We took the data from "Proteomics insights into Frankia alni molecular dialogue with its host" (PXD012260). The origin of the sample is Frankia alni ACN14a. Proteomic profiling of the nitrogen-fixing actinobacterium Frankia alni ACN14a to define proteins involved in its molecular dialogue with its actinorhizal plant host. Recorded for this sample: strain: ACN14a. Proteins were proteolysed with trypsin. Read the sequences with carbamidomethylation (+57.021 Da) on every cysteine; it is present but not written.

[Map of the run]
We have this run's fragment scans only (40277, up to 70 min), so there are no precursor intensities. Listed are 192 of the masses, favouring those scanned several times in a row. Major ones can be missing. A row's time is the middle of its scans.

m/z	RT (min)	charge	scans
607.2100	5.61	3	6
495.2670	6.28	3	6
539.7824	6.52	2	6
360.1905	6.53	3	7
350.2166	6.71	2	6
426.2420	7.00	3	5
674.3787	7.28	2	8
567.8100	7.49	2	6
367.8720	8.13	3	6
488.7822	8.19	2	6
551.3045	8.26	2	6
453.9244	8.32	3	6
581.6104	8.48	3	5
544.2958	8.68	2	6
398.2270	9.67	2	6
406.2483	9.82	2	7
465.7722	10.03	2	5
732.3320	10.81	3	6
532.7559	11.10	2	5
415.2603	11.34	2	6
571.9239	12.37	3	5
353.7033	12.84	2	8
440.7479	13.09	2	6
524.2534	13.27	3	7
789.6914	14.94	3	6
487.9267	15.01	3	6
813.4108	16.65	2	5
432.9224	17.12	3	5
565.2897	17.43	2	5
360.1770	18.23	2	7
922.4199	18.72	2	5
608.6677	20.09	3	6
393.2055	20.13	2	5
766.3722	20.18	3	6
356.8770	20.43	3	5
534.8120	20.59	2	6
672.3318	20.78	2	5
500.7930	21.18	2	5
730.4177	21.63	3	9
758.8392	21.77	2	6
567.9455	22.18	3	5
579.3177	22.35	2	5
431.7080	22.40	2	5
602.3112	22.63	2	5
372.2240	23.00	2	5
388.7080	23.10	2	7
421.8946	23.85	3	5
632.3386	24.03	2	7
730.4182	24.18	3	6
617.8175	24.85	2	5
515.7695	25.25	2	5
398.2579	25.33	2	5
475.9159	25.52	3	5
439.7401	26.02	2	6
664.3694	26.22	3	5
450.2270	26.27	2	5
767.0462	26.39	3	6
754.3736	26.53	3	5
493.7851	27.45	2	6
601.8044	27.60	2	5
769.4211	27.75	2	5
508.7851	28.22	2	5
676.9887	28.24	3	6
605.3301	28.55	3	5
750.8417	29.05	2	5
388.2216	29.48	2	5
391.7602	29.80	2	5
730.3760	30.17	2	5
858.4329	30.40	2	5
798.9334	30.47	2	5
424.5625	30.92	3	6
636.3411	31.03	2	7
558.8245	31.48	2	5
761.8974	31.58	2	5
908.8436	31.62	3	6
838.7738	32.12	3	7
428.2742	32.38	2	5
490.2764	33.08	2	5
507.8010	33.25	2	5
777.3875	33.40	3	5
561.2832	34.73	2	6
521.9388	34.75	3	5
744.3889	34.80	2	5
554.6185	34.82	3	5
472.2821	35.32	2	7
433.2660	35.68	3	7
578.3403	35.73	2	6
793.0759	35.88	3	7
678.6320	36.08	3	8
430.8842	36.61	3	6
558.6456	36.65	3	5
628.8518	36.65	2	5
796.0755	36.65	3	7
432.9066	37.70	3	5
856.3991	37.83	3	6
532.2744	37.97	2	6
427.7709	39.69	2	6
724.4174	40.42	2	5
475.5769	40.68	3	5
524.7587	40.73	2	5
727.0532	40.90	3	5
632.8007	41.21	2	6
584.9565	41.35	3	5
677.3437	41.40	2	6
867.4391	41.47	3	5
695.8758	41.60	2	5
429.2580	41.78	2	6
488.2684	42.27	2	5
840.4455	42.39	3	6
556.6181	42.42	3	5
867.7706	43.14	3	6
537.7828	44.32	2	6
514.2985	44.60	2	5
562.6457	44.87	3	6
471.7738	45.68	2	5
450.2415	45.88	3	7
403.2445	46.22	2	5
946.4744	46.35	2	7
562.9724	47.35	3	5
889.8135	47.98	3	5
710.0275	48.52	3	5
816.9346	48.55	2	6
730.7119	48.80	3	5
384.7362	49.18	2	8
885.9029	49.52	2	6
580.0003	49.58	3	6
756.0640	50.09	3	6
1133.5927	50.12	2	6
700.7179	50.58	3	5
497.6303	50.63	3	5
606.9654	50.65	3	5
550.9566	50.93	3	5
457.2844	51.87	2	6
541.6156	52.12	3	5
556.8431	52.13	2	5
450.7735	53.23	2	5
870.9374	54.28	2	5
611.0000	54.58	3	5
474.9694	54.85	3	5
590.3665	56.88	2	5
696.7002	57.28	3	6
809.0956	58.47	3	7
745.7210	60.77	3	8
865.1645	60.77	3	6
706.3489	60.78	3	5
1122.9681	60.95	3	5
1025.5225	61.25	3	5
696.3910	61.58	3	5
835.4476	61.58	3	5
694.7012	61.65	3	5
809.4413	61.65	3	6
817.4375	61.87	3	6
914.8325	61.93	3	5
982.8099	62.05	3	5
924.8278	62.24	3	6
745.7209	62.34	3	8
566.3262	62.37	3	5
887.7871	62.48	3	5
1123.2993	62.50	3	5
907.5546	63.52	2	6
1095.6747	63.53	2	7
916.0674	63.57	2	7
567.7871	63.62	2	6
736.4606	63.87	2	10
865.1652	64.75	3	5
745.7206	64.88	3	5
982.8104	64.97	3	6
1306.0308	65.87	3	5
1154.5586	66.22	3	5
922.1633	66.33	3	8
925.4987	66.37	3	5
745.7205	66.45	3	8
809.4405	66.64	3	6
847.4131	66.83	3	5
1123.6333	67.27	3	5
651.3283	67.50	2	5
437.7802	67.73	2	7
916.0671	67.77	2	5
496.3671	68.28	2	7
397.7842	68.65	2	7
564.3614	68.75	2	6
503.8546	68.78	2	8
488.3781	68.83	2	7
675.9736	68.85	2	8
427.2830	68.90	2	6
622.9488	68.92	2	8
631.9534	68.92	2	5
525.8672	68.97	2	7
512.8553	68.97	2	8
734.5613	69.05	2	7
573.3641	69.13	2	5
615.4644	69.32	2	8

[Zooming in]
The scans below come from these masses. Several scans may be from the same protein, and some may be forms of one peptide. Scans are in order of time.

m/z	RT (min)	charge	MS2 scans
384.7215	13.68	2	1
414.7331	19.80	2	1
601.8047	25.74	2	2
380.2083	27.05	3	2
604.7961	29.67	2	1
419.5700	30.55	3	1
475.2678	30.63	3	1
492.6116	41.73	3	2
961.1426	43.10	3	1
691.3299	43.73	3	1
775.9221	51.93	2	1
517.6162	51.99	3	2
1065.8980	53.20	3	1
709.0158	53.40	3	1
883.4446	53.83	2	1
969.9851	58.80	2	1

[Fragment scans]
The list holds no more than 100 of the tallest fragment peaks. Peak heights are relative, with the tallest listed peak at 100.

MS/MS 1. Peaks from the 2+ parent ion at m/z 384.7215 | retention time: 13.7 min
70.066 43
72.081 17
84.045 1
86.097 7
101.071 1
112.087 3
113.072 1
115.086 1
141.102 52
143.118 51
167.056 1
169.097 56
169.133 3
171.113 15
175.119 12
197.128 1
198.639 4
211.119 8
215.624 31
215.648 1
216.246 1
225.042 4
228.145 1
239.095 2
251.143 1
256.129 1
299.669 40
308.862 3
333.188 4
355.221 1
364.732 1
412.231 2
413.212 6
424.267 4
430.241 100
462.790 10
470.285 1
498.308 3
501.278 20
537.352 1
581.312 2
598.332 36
Suggested sequence: AVPAPSAR 99%
Peaks accounted for: 430.24 (y4), 169.10 (internal PA), 141.10 (internal PA-CO), 143.12 (a2), 70.07 (imm(P)), 299.67 (y6++), 598.33 (y6), 215.62 (y4++), 501.28 (y5), 72.08 (imm(V)), 171.11 (b2), 175.12 (y1), 413.21 (y4-NH3), 333.19 (y3), 169.13 (internal VP-CO), 112.09 (imm(R-NH3)), 412.23 (y4-H2O), 197.13 (internal VP), 228.15 (y2-H2O), 251.14 (y5++), 256.13 (internal APS)

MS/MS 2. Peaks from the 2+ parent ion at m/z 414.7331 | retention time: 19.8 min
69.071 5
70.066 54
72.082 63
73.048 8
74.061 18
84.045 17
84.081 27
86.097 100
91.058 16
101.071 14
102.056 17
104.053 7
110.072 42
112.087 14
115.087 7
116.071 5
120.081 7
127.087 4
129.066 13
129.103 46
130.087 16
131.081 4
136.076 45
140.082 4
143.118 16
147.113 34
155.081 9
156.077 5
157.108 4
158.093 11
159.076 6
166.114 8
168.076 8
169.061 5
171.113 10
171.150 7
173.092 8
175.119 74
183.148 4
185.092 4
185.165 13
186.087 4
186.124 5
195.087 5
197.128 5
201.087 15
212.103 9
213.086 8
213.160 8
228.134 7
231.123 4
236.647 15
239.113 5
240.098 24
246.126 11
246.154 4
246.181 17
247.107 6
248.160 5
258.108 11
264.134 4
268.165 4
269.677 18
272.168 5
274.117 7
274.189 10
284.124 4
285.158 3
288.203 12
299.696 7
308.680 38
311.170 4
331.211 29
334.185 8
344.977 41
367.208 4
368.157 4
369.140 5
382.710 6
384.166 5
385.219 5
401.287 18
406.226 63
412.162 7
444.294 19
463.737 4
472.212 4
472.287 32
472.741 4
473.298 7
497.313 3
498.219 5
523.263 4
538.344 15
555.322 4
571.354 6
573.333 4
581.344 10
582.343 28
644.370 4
Suggested sequence: no peptide assigned

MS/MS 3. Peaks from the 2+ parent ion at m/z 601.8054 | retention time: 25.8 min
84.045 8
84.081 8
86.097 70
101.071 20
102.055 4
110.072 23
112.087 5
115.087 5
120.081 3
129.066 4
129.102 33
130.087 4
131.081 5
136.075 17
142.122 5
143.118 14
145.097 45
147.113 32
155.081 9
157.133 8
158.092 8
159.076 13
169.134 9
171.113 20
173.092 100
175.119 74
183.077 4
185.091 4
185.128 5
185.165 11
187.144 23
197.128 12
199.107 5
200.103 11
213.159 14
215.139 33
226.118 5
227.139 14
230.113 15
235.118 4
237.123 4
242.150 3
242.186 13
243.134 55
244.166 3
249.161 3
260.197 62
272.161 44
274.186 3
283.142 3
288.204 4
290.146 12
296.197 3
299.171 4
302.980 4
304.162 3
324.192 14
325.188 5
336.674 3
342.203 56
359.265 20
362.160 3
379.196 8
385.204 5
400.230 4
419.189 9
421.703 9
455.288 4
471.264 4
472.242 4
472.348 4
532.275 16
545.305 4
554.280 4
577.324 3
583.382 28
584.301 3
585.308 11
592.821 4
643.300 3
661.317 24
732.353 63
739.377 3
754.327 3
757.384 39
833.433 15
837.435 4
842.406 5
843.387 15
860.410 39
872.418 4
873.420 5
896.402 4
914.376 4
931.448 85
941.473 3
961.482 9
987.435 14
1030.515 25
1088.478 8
Suggested sequence: TAVAQAELEDR 99%
Peaks accounted for: 173.09 (b2), 931.45 (y8), 175.12 (y1), 86.10 (imm(L/I)), 732.35 (y6), 243.13 (internal EL), 145.10 (a2), 272.16 (b3), 860.41 (y7), 1030.52 (y9), 661.32 (y5), 171.11 (internal AV), 101.07 (imm(Q)), 532.28 (y4), 843.39 (y7-NH3), 143.12 (internal AV-CO), 290.15 (y2), 200.10 (internal AQ), 419.19 (y3), 421.70 (y7-H2O++), 155.08 (b2-H2O), 158.09 (y1-NH3), 84.05 (imm(E-H2O)), 325.19 (b4-H2O), 842.41 (y7-H2O), 112.09 (imm(R-NH3)), 102.06 (imm(E)), 299.17 (internal VAQ), 643.30 (y5-H2O), 244.17 (a3), 242.15 (internal AVA)
Apparently also in the isolation window: ITDDPDEQLR, 2+, precursor 601.29. Ions: 215.14 (b2), 288.20 (y2), 545.31 (y4), 757.38 (y6), 914.38 (b8), 987.44 (y8)

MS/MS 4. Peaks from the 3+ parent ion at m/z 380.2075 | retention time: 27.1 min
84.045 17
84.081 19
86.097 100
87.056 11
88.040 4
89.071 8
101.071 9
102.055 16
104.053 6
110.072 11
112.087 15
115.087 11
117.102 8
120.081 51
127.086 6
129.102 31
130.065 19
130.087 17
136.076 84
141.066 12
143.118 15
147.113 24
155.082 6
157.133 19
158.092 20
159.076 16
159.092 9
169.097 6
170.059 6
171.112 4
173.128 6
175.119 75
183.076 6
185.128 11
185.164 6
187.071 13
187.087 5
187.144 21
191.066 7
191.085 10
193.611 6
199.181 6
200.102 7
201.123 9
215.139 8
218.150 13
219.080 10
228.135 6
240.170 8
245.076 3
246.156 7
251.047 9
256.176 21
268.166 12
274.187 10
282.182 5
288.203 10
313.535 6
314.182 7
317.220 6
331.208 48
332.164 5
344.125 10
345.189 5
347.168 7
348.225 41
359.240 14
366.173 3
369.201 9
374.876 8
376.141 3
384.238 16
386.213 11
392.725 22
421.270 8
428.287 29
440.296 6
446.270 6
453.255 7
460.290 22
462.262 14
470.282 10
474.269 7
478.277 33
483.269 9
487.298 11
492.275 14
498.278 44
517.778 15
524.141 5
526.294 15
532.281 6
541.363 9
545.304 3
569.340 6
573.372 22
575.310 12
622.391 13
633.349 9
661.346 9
Suggested sequence: RVQNYFGVR 99%
Peaks accounted for: 136.08 (imm(Y)), 175.12 (y1), 120.08 (b2-NH3++), 331.21 (y3), 498.28 (b4), 478.28 (y4), 256.18 (b2), 158.09 (y1-NH3), 84.05 (imm(Q-NH3)), 384.24 (b3), 112.09 (imm(R-NH3)), 87.06 (imm(N)), 470.28 (a4), 274.19 (y2), 661.35 (b5), 633.35 (a5), 101.07 (imm(Q)), 314.18 (y3-NH3)

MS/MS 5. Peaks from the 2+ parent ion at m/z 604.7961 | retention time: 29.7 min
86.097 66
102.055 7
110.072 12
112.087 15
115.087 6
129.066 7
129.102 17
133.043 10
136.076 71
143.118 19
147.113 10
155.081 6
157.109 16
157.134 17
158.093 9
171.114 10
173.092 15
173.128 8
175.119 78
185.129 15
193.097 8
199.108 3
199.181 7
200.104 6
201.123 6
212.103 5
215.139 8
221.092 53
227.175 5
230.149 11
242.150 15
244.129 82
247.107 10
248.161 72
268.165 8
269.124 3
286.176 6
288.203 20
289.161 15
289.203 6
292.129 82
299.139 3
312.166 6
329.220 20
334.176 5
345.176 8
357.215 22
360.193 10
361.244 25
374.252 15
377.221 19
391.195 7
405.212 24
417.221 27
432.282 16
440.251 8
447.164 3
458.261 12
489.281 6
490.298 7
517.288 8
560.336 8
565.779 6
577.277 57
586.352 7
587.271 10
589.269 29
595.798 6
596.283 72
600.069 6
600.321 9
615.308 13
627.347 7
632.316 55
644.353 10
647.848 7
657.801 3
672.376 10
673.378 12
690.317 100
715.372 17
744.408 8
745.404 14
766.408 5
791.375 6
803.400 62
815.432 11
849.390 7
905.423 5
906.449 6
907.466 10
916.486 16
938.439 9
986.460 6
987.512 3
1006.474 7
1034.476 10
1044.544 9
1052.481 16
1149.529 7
Suggested sequence: RNFVDLCER 99%
Peaks accounted for: 175.12 (y1), 596.28 (parent-NH3++), 86.10 (imm(L/I)), 577.28 (y4), 632.32 (b5), 1052.48 (y8), 157.11 (y1-H2O), 112.09 (imm(R-NH3)), 745.40 (b6), 1034.48 (b8), 133.04 (imm(C(cam))), 938.44 (y7), 158.09 (y1-NH3), 517.29 (b4), 1006.47 (a8), 102.06 (imm(E)), 595.80 (parent-H2O++), 791.38 (y6), 905.42 (b7), 447.16 (y3-NH3)

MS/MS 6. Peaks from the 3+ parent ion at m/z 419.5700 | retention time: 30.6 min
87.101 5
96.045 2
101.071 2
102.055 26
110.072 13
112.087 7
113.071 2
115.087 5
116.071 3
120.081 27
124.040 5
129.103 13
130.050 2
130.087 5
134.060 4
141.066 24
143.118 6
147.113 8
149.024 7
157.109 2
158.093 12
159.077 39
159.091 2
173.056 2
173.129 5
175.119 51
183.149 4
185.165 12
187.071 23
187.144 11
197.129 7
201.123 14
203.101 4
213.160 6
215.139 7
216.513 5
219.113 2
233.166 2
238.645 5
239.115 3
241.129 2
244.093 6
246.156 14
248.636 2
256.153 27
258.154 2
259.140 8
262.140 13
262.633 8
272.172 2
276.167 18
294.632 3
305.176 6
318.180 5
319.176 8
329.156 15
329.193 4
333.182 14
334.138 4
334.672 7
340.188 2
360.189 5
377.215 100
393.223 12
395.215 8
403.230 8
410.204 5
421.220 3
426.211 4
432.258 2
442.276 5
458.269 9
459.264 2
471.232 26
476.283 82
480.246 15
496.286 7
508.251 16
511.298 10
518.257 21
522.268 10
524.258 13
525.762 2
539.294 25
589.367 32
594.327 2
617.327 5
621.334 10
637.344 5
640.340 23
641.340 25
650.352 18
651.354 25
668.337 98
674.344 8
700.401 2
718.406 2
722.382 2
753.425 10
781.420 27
Suggested sequence: GDRPLEIVTTR 99%
Peaks accounted for: 377.22 (y3), 668.34 (b6), 476.28 (y4), 175.12 (y1), 589.37 (y5), 781.42 (b7), 102.06 (imm(E)), 539.29 (b5), 640.34 (a6), 276.17 (y2), 329.16 (b3), 201.12 (internal VT), 158.09 (y1-NH3), 185.17 (internal IV-CO), 753.43 (a7), 511.30 (a5), 522.27 (b5-NH3), 458.27 (y4-H2O), 259.14 (y2-NH3), 112.09 (imm(R-NH3)), 496.29 (internal RPLE), 334.67 (b6++), 213.16 (internal IV), 360.19 (y3-NH3), 238.65 (y4++), 173.13 (internal VT-CO), 426.21 (b4), 203.10 (internal TT), 340.19 (internal PLE), 258.15 (y2-H2O), 700.40 (y6-H2O), 718.41 (y6), 157.11 (y1-H2O), 173.06 (b2)

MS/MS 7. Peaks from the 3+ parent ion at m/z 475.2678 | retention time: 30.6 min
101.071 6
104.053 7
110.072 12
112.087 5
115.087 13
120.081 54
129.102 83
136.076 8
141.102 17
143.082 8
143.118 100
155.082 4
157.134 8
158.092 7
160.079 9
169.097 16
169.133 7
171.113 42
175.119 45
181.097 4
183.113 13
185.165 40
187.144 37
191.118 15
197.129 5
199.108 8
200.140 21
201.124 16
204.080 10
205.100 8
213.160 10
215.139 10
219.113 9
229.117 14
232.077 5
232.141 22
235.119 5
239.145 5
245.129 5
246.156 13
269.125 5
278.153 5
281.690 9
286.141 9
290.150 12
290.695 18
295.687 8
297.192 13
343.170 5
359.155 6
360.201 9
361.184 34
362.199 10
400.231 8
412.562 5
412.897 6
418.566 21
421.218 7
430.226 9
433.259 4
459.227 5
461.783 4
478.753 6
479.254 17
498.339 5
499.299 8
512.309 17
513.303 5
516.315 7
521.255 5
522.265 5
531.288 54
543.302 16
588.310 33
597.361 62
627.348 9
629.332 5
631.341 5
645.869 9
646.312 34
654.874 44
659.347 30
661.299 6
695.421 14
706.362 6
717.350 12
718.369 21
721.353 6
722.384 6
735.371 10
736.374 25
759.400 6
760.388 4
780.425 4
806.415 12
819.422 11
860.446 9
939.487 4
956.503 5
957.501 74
Suggested sequence: AVPAKPTLDGIEGR 99%
Peaks accounted for: 143.12 (a2), 957.50 (y9), 531.29 (y5), 175.12 (y1), 171.11 (b2), 361.18 (y3), 646.31 (y6), 232.14 (y2), 418.57 (y12+++), 479.25 (y9++), 543.30 (y10++), 297.19 (internal PAK), 627.35 (y12++), 860.45 (y8), 286.14 (internal LDG), 158.09 (y1-NH3), 759.40 (y7), 343.17 (y3-H2O), 112.09 (imm(R-NH3)), 181.10 (y3++), 939.49 (y9-H2O)
Apparently also in the isolation window: MTSDLIDR, 2+, precursor 475.73. Ions: 516.32 (y4), 631.34 (y5), 718.37 (y6), 819.42 (y7)

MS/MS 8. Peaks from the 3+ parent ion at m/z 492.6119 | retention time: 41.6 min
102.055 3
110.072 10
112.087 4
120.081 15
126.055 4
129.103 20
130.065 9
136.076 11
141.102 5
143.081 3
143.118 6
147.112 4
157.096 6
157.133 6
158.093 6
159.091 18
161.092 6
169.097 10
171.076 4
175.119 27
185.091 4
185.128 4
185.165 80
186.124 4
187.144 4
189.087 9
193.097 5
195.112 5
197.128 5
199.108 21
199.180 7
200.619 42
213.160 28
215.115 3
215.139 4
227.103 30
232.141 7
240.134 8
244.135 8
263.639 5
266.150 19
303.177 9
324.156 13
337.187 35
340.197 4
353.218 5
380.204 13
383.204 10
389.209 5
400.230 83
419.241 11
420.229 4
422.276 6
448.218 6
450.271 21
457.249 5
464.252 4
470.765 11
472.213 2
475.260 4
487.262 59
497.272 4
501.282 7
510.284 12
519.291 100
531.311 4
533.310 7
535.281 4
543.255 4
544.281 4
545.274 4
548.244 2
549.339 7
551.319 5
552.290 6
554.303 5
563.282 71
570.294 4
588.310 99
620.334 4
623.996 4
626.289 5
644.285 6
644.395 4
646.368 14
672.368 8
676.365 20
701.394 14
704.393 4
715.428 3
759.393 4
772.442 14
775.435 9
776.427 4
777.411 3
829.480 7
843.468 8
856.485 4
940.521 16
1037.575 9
Suggested sequence: LVPEPPAAITSPAGR 99%
Peaks accounted for: 519.29 (y11++), 588.31 (y6), 400.23 (y4), 185.17 (a2), 563.28 (internal PEPPAA), 487.26 (y5), 200.62 (y4++), 337.19 (internal PPAA), 227.10 (internal PE), 213.16 (b2), 175.12 (y1), 450.27 (internal PPAAI), 199.11 (internal PE-CO), 266.15 (internal PPA), 940.52 (y10), 701.39 (y7), 324.16 (internal PEP), 510.28 (y11-H2O++), 470.77 (y10++), 169.10 (internal PA), 383.20 (y4-NH3), 775.44 (b8), 303.18 (y3), 1037.58 (y11), 189.09 (internal TS), 244.14 (y5++), 240.13 (internal PAA), 843.47 (y9), 232.14 (y2), 158.09 (y1-NH3), 157.13 (internal AI-CO), 161.09 (internal TS-CO), 157.10 (internal SP-CO), 197.13 (internal VP), 551.32 (internal PPAAIT), 353.22 (internal PAAI), 195.11 (internal PP), 141.10 (internal PA-CO), 171.08 (internal TS-H2O), 185.13 (internal AI), 570.29 (y6-H2O), 187.14 (internal IT-CO), 704.39 (b7), 112.09 (imm(R-NH3)), 185.09 (internal SP), 215.14 (internal IT), 143.08 (internal AA), 102.06 (imm(E)), 215.12 (y2-NH3)

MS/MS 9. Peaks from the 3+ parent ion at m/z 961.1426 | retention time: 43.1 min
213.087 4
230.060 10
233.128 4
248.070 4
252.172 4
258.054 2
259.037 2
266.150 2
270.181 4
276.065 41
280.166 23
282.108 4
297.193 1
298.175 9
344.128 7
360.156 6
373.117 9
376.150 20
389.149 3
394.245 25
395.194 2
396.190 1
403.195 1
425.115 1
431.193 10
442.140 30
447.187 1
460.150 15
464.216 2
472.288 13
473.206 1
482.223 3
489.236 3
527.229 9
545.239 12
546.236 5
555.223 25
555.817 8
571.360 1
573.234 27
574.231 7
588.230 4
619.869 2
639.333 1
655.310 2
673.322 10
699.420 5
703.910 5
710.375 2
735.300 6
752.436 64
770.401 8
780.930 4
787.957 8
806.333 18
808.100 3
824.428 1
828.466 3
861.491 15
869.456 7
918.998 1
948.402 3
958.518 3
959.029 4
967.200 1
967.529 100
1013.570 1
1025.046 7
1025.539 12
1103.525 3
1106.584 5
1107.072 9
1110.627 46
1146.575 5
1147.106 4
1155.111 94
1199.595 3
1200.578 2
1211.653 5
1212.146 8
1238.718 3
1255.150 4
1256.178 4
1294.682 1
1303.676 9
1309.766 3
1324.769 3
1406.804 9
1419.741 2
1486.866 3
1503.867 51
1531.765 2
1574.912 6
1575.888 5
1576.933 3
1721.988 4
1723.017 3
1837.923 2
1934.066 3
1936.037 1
Suggested sequence: CDPSLPYDPDFAPPAKPGKEQVPISR 99%
Peaks accounted for: 967.53 (y18++), 1155.11 (y21++), 752.44 (y14++), 1503.87 (y14), 1110.63 (y10), 276.07 (b2), 442.14 (b4-H2O), 573.23 (b5), 555.22 (b5-H2O), 394.25 (internal PPAK), 280.17 (internal PSL-H2O), 376.15 (internal PYD), 861.49 (y16++), 460.15 (b4), 472.29 (y4), 1025.54 (y19++ M+1), 545.24 (a5), 431.19 (internal PDFA), 673.32 (internal PSLPYD), 1406.80 (y13), 298.18 (internal PSL), 1303.68 (y24++), 373.12 (b3), 787.96 (y15++), 555.82 (y10++), 1212.15 (y22++ M+1), 1025.05 (y19++), 869.46 (y24+++), 360.16 (internal PDF), 735.30 (internal PYDPDF), 1574.91 (y15), 1146.58 (y21-NH3++), 1106.58 (y20++), 699.42 (y6), 1211.65 (y22++), 703.91 (y13++), 248.07 (a2), 588.23 (internal PYDPD), 1721.99 (y16), 959.03 (y18-NH3++), 213.09 (internal DP), 1255.15 (y23++), 828.47 (y7), 1309.77 (y12), 489.24 (internal LPYD), 1934.07 (y18), 958.52 (y18-H2O++), 1238.72 (y11), 1486.87 (y14-NH3), 619.87 (y11++), 258.05 (b2-H2O), 266.15 (internal APP), 297.19 (internal PAK), 1294.68 (y24-H2O++), 571.36 (y5), 1013.57 (y9), 473.21 (internal PYDP), 919.00 (y17++)

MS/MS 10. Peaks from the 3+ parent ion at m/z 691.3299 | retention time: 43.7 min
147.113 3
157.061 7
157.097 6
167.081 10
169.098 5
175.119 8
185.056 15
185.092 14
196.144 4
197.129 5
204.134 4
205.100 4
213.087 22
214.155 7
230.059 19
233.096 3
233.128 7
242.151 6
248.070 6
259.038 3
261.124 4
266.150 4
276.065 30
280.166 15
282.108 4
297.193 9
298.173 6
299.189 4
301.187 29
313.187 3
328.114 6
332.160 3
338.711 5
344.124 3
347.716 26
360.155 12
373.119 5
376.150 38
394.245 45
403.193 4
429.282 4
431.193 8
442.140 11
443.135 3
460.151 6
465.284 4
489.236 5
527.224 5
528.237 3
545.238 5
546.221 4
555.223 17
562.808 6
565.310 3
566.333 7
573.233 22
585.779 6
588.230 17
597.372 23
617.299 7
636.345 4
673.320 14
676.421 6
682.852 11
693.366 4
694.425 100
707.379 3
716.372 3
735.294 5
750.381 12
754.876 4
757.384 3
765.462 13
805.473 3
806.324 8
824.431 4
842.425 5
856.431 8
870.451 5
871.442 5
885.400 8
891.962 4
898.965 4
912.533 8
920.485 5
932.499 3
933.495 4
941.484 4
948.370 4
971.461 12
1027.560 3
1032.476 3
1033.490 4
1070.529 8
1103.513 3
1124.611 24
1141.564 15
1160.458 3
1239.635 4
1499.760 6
Relative to scan 9, this peptide measures about 809.44 Da lighter. Shared peaks include that scan's b2, b3, b4 and b5. Shifted by that mass, divided by the ion's charge: scan 9's y9 to 204.13 (y2 here), y10 to 301.19 (y3 here), y11 to 429.28 (y4 here), y13 to 597.37 (y6 here), y13++ to 299.19 (y6++ here).
Suggested sequence: CDPSLPYDPDFAPPAKPGK 99%
Peaks accounted for: 694.43 (y7), 394.25 (internal PPAK), 376.15 (internal PYD), 276.07 (b2), 301.19 (y3), 347.72 (y7++), 1124.61 (y11), 597.37 (y6), 213.09 (internal DP), 573.23 (b5), 588.23 (internal PYDPD), 555.22 (b5-H2O), 673.32 (internal PSLPYD), 185.09 (internal PS), 765.46 (y8), 750.38 (y14++), 360.16 (internal PDF), 442.14 (b4-H2O), 167.08 (internal PS-H2O), 297.19 (internal PAK), 431.19 (internal PDFA), 912.53 (y9), 233.13 (internal PY-CO), 562.81 (y11++), 157.10 (internal PS-CO), 248.07 (a2), 328.11 (internal DPD), 242.15 (y5-NH3++), 1499.76 (y14), 460.15 (b4), 735.29 (internal PYDPDF), 373.12 (b3), 169.10 (internal AP), 489.24 (internal LPYD), 545.24 (a5), 429.28 (y4), 266.15 (internal APP), 299.19 (y6++), 261.12 (internal PY), 1239.64 (y12), 948.37 (b8), 898.97 (y17++), 204.13 (y2), 1027.56 (y10), 1160.46 (b10), 147.11 (y1)
Apparently also in the isolation window: AAVAEAYAAGYLGR, 2+, precursor 691.86. Ions: 175.12 (y1), 313.19 (b4), 565.31 (y5), 636.35 (y6), 707.38 (y7), 870.45 (y8), 941.48 (y9), 1070.53 (y10), 1141.56 (y11)

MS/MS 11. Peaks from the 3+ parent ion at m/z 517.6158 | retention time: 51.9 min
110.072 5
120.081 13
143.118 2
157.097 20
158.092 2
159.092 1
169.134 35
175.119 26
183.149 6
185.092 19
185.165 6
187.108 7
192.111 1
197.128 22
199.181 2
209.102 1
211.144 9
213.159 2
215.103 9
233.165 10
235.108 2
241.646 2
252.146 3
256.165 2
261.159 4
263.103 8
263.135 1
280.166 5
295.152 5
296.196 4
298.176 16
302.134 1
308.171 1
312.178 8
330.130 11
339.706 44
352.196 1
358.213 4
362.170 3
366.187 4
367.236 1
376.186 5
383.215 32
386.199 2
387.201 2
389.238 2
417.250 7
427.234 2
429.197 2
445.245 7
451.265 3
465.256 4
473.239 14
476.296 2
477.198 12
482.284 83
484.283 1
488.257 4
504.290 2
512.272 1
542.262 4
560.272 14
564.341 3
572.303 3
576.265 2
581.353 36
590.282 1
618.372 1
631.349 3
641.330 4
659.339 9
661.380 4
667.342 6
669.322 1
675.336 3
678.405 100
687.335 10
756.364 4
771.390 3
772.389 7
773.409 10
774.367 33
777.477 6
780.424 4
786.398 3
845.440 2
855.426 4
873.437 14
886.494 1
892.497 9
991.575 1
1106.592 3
Suggested sequence: SPLFDVDVPVVAHR 98%
Peaks accounted for: 678.41 (y6), 482.28 (y4), 339.71 (y6++), 581.35 (y5), 169.13 (internal VP-CO), 774.37 (b7), 383.22 (y3), 175.12 (y1), 197.13 (internal VP), 157.10 (a2), 185.09 (b2), 298.18 (b3), 473.24 (internal PLFD), 560.27 (b5), 873.44 (b8), 120.08 (imm(F)), 477.20 (internal FDVD), 330.13 (internal DVD), 233.17 (internal LF-CO), 687.34 (internal PLFDVD), 659.34 (b6), 211.14 (internal PL), 215.10 (internal DV), 892.50 (y8), 263.10 (internal FD), 312.18 (y2), 445.25 (b4), 187.11 (internal DV-CO), 417.25 (a4), 777.48 (y7), 183.15 (internal PL-CO), 110.07 (imm(H)), 295.15 (y2-NH3), 280.17 (b3-H2O), 376.19 (internal LFD), 661.38 (y6-NH3), 358.21 (internal PLF), 465.26 (y4-NH3), 756.36 (b7-H2O), 542.26 (b5-H2O), 261.16 (internal LF), 296.20 (internal VPV), 641.33 (b6-H2O), 855.43 (b8-H2O), 366.19 (y3-NH3), 362.17 (internal FDV), 1106.59 (y10), 631.35 (a6), 429.20 (internal DVDV), 241.65 (y4++), 158.09 (y1-NH3), 504.29 (internal PVVAH), 235.11 (internal FD-CO), 845.44 (a8), 427.23 (b4-H2O), 389.24 (y7++), 308.17 (internal VAH), 367.24 (internal PVVA), 991.58 (y9), 209.10 (internal AH), 192.11 (y3++)

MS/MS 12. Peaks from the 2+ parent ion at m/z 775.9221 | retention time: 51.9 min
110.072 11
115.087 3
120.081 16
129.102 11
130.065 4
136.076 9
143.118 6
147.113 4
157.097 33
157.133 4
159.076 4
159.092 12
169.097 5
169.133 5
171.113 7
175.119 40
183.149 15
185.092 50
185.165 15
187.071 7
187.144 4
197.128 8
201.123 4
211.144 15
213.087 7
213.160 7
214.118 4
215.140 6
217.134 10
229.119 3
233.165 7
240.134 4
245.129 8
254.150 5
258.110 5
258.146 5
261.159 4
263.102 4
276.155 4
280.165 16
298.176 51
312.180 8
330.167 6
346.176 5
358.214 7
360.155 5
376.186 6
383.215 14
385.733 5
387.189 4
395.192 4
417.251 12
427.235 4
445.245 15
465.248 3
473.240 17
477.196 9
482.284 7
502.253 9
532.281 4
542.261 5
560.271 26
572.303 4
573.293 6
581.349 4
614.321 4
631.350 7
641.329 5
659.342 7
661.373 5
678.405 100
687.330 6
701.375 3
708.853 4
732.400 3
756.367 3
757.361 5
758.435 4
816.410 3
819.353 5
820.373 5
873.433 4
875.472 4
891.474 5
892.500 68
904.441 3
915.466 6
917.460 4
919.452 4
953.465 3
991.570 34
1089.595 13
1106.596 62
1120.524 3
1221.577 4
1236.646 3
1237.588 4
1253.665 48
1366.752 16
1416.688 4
Same neutral mass as scan 11, at another charge and at about the same time. Shared peaks include scan 11's y2, y3, y4, y5, y6, y8, y9 and y10.
Suggested sequence: SPLFDVDVPVVAHR 99%
Peaks accounted for: 678.41 (y6), 892.50 (y8), 1106.60 (y10), 298.18 (b3), 185.09 (b2), 1253.67 (y11), 175.12 (y1), 991.57 (y9), 157.10 (a2), 560.27 (b5), 473.24 (internal PLFD), 120.08 (imm(F)), 1366.75 (y12), 280.17 (b3-H2O), 211.14 (internal PL), 183.15 (internal PL-CO), 445.25 (b4), 383.22 (y3), 417.25 (a4), 110.07 (imm(H)), 477.20 (internal FDVD), 197.13 (internal VP), 312.18 (y2), 233.17 (internal LF-CO), 659.34 (b6), 482.28 (y4), 171.11 (internal VA), 631.35 (a6), 358.21 (internal PLF), 687.33 (internal PLFDVD), 376.19 (internal LFD), 143.12 (internal VA-CO), 542.26 (b5-H2O), 169.13 (internal VP-CO), 661.37 (y6-NH3), 641.33 (b6-H2O), 263.10 (internal FD), 261.16 (internal LF), 875.47 (y8-NH3), 427.24 (b4-H2O), 873.43 (b8), 581.35 (y5), 532.28 (a5), 732.40 (y13++), 1236.65 (y11-NH3)

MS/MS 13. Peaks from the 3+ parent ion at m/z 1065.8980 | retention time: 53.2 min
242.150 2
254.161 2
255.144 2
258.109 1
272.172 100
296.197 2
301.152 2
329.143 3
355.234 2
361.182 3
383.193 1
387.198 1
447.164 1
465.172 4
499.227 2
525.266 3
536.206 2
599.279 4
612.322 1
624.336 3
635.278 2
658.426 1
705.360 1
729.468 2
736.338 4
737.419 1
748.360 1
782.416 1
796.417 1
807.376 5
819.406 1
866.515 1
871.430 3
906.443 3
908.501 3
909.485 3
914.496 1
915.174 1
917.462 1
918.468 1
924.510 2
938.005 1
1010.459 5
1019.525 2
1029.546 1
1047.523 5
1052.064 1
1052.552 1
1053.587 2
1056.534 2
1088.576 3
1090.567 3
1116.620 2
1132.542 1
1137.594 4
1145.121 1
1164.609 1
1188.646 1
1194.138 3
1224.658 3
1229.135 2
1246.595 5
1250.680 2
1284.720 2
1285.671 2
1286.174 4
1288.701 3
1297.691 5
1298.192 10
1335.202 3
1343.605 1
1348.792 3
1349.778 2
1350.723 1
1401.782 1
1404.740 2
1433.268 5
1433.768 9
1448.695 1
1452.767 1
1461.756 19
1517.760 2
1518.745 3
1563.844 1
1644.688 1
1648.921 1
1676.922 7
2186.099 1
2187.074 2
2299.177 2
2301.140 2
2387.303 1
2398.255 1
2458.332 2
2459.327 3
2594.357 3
Suggested sequence: AGAEPVVIETTRPELLPACVALVAHPDDPR via the M+2 peak 99%
Peaks accounted for: 272.17 (y2), 1461.76 (b28++), 1298.19 (b25++), 1433.77 (y26++ M+1), 1676.92 (b16), 807.38 (y7), 1433.27 (y26++), 1286.17 (y23++ M+1), 599.28 (y5), 465.17 (internal HPDD), 736.34 (y6), 624.34 (b7), 2459.33 (b24 M+1), 329.14 (b4), 1090.57 (y10), 906.44 (y8), 525.27 (b6), 1335.20 (y24++), 1224.66 (b12), 255.14 (y2-NH3), 1517.76 (y14), 1285.67 (y23++), 355.23 (internal ALVA), 1229.14 (y22++), 296.20 (internal PVV), 1019.53 (y9), 2458.33 (b24), 301.15 (a4), 254.16 (y2-H2O), 258.11 (internal GAE), 2387.30 (b23), 914.50 (b18-NH3++), 1563.84 (b15), 1648.92 (a16), 387.20 (y3), 782.42 (b15++), 1052.55 (b20++), 612.32 (internal PACVAL), 1164.61 (y21++), 1452.77 (b28-H2O++), 737.42 (b8)

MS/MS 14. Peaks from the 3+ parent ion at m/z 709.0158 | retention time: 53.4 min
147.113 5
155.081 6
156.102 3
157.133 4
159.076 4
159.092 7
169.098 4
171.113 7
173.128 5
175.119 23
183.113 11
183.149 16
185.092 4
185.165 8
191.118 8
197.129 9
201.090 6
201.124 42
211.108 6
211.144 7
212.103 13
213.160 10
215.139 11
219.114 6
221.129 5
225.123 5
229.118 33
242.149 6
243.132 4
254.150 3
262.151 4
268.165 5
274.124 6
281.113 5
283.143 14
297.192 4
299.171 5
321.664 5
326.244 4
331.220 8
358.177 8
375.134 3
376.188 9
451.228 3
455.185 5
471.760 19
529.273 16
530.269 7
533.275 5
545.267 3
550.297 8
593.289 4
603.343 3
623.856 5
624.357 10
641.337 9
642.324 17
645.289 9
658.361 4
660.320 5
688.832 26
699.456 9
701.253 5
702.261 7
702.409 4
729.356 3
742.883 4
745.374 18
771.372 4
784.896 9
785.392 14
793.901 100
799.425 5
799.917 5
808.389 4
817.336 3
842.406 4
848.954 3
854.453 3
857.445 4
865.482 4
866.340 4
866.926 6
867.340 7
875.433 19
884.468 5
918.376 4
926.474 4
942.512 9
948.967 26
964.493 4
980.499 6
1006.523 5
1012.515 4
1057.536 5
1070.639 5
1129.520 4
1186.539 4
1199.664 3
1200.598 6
Suggested sequence: EVFYPLGFDDNGLPTERR 99%
Peaks accounted for: 793.90 (y14++), 201.12 (a2), 229.12 (b2), 688.83 (y12++), 948.97 (y16++), 175.12 (y1), 471.76 (y8++), 875.43 (y15++), 745.37 (y13++), 529.27 (y9++), 183.15 (internal PL-CO), 785.39 (y14-NH3++), 942.51 (y8), 376.19 (b3), 641.34 (y5-NH3), 784.90 (y14-H2O++), 645.29 (internal PLGFDD), 358.18 (b3-H2O), 331.22 (y2), 211.14 (internal PL), 171.11 (internal LG), 866.93 (y15-NH3++), 211.11 (b2-H2O), 268.17 (internal PLG), 660.32 (y11++), 1057.54 (y9), 658.36 (y5)
Apparently also in the isolation window: NPAPAVPGGGGEMDF, 2+, precursor 708.32. Ions: 212.10 (b2), 281.11 (y2), 283.14 (b3), 451.23 (b5), 550.30 (b6), 866.34 (y9)

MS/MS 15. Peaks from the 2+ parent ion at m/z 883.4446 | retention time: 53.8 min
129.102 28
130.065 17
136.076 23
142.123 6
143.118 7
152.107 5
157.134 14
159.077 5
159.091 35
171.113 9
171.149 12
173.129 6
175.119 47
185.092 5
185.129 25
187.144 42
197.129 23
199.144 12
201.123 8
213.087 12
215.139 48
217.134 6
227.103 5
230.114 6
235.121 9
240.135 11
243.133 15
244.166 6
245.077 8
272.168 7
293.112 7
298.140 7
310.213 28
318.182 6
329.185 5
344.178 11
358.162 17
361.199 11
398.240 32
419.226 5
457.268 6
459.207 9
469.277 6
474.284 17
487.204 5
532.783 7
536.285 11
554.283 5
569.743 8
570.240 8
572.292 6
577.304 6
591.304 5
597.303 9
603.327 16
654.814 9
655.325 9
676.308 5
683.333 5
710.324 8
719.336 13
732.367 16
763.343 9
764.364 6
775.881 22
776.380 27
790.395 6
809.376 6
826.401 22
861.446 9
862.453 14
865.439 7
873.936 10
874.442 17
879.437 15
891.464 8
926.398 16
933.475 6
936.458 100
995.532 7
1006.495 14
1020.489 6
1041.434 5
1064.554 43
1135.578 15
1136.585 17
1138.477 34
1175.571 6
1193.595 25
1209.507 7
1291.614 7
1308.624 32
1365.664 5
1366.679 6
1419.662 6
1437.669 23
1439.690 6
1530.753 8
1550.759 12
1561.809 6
Suggested sequence: LTLEDEKGFEELWR via the M+1 peak 99%
Peaks accounted for: 936.46 (y7), 215.14 (b2), 175.12 (y1), 1064.55 (y8), 187.14 (a2), 159.09 (imm(W)), 1308.62 (y10), 310.21 (b3-H2O), 776.38 (y12++ M+1), 1193.60 (y9), 197.13 (b2-H2O), 1437.67 (y11), 775.88 (y12++), 826.40 (y13++), 358.16 (internal LED), 874.44 (parent-H2O++ M+1), 474.28 (y3), 732.37 (y5), 603.33 (y4), 879.44 (y6), 243.13 (internal LE), 719.34 (y11++), 1550.76 (y12), 361.20 (y2), 873.94 (parent-H2O++), 459.21 (internal TLED), 654.81 (y10++), 597.30 (y9++), 245.08 (internal ED), 710.32 (y11-H2O++), 1291.61 (b11), 532.78 (y8++), 1419.66 (y11-H2O), 457.27 (b4), 572.29 (b5), 554.28 (b5-H2O), 683.33 (b6-H2O), 487.20 (internal LEDE)

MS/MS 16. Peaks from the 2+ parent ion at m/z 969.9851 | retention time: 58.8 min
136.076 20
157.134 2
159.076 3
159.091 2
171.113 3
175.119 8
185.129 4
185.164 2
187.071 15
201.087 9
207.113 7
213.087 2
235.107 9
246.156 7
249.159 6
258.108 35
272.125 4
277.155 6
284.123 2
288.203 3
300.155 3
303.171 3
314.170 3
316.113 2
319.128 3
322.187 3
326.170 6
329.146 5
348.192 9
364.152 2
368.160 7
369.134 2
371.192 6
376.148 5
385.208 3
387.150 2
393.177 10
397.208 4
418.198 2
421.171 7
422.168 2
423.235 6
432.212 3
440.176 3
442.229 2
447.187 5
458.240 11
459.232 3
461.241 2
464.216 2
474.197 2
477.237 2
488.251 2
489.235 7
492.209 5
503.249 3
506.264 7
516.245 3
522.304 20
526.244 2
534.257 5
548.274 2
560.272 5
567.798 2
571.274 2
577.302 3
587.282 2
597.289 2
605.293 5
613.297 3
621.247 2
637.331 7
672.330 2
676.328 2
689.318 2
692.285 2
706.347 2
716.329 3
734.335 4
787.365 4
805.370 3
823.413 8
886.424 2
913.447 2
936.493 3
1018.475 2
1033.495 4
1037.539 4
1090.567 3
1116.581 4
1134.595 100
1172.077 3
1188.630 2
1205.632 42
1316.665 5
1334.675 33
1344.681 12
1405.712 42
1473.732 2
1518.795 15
Suggested sequence: GEAYLAEAPTLWDVTFR 99%
Peaks accounted for: 1134.60 (y9), 1205.63 (y10), 1405.71 (y12), 258.11 (b3), 1334.68 (y11), 522.30 (y4), 136.08 (imm(Y)), 1518.80 (y13), 187.07 (b2), 393.18 (a4), 348.19 (internal AYL), 235.11 (internal AY), 201.09 (internal EA), 175.12 (y1), 823.41 (y6), 421.17 (b4), 207.11 (internal AY-CO), 506.26 (a5), 637.33 (y5), 423.24 (y3), 277.16 (internal YL), 249.16 (internal YL-CO), 605.29 (b6), 1316.67 (y11-H2O), 534.26 (b5), 787.37 (b8-H2O), 185.13 (internal LA), 1116.58 (y9-H2O), 272.13 (internal AEA), 1037.54 (y8), 734.34 (b7), 314.17 (internal LAE), 936.49 (y7), 577.30 (a6), 516.25 (b5-H2O), 805.37 (b8), 385.21 (internal LAEA), 322.19 (y2), 716.33 (b7-H2O), 159.08 (a2), 613.30 (internal PTLWD), 364.15 (internal EAY), 587.28 (b6-H2O), 157.13 (internal LA-CO), 567.80 (y9++), 477.24 (internal EAYL), 159.09 (imm(W))

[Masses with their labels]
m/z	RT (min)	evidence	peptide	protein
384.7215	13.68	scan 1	AVPAPSAR	valS
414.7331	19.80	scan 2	unlabelled	-
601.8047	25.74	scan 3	TAVAQAELEDR	valS
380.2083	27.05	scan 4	RVQNYFGVR	valS
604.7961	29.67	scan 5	RNFVDLCER	valS
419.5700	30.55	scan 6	GDRPLEIVTTR	valS
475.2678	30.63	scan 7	AVPAKPTLDGIEGR	valS
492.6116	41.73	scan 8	LVPEPPAAITSPAGR	valS
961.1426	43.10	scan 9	CDPSLPYDPDFAPPAKPGKEQVPISR	valS
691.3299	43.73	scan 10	CDPSLPYDPDFAPPAKPGK	valS
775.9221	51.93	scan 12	SPLFDVDVPVVAHR	valS
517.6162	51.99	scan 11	SPLFDVDVPVVAHR	valS
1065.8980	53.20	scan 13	AGAEPVVIETTRPELLPACVALVAHPDDPR via the M+2 peak	valS
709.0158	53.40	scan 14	EVFYPLGFDDNGLPTERR	valS
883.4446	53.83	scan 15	LTLEDEKGFEELWR via the M+1 peak	valS
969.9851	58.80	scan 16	GEAYLAEAPTLWDVTFR	valS

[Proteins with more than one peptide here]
- Scans 1, 3, 4, 5, 6, 7, 8, 9, 10, 11, 12, 13, 14, 15 and 16: 14 peptides of Valine--tRNA ligase (valS, Q0RP11). These scans cover residues 13-34, 94-168, 202-229, 243-272, 283-296, 338-352 and 397-407 of its 906 residues.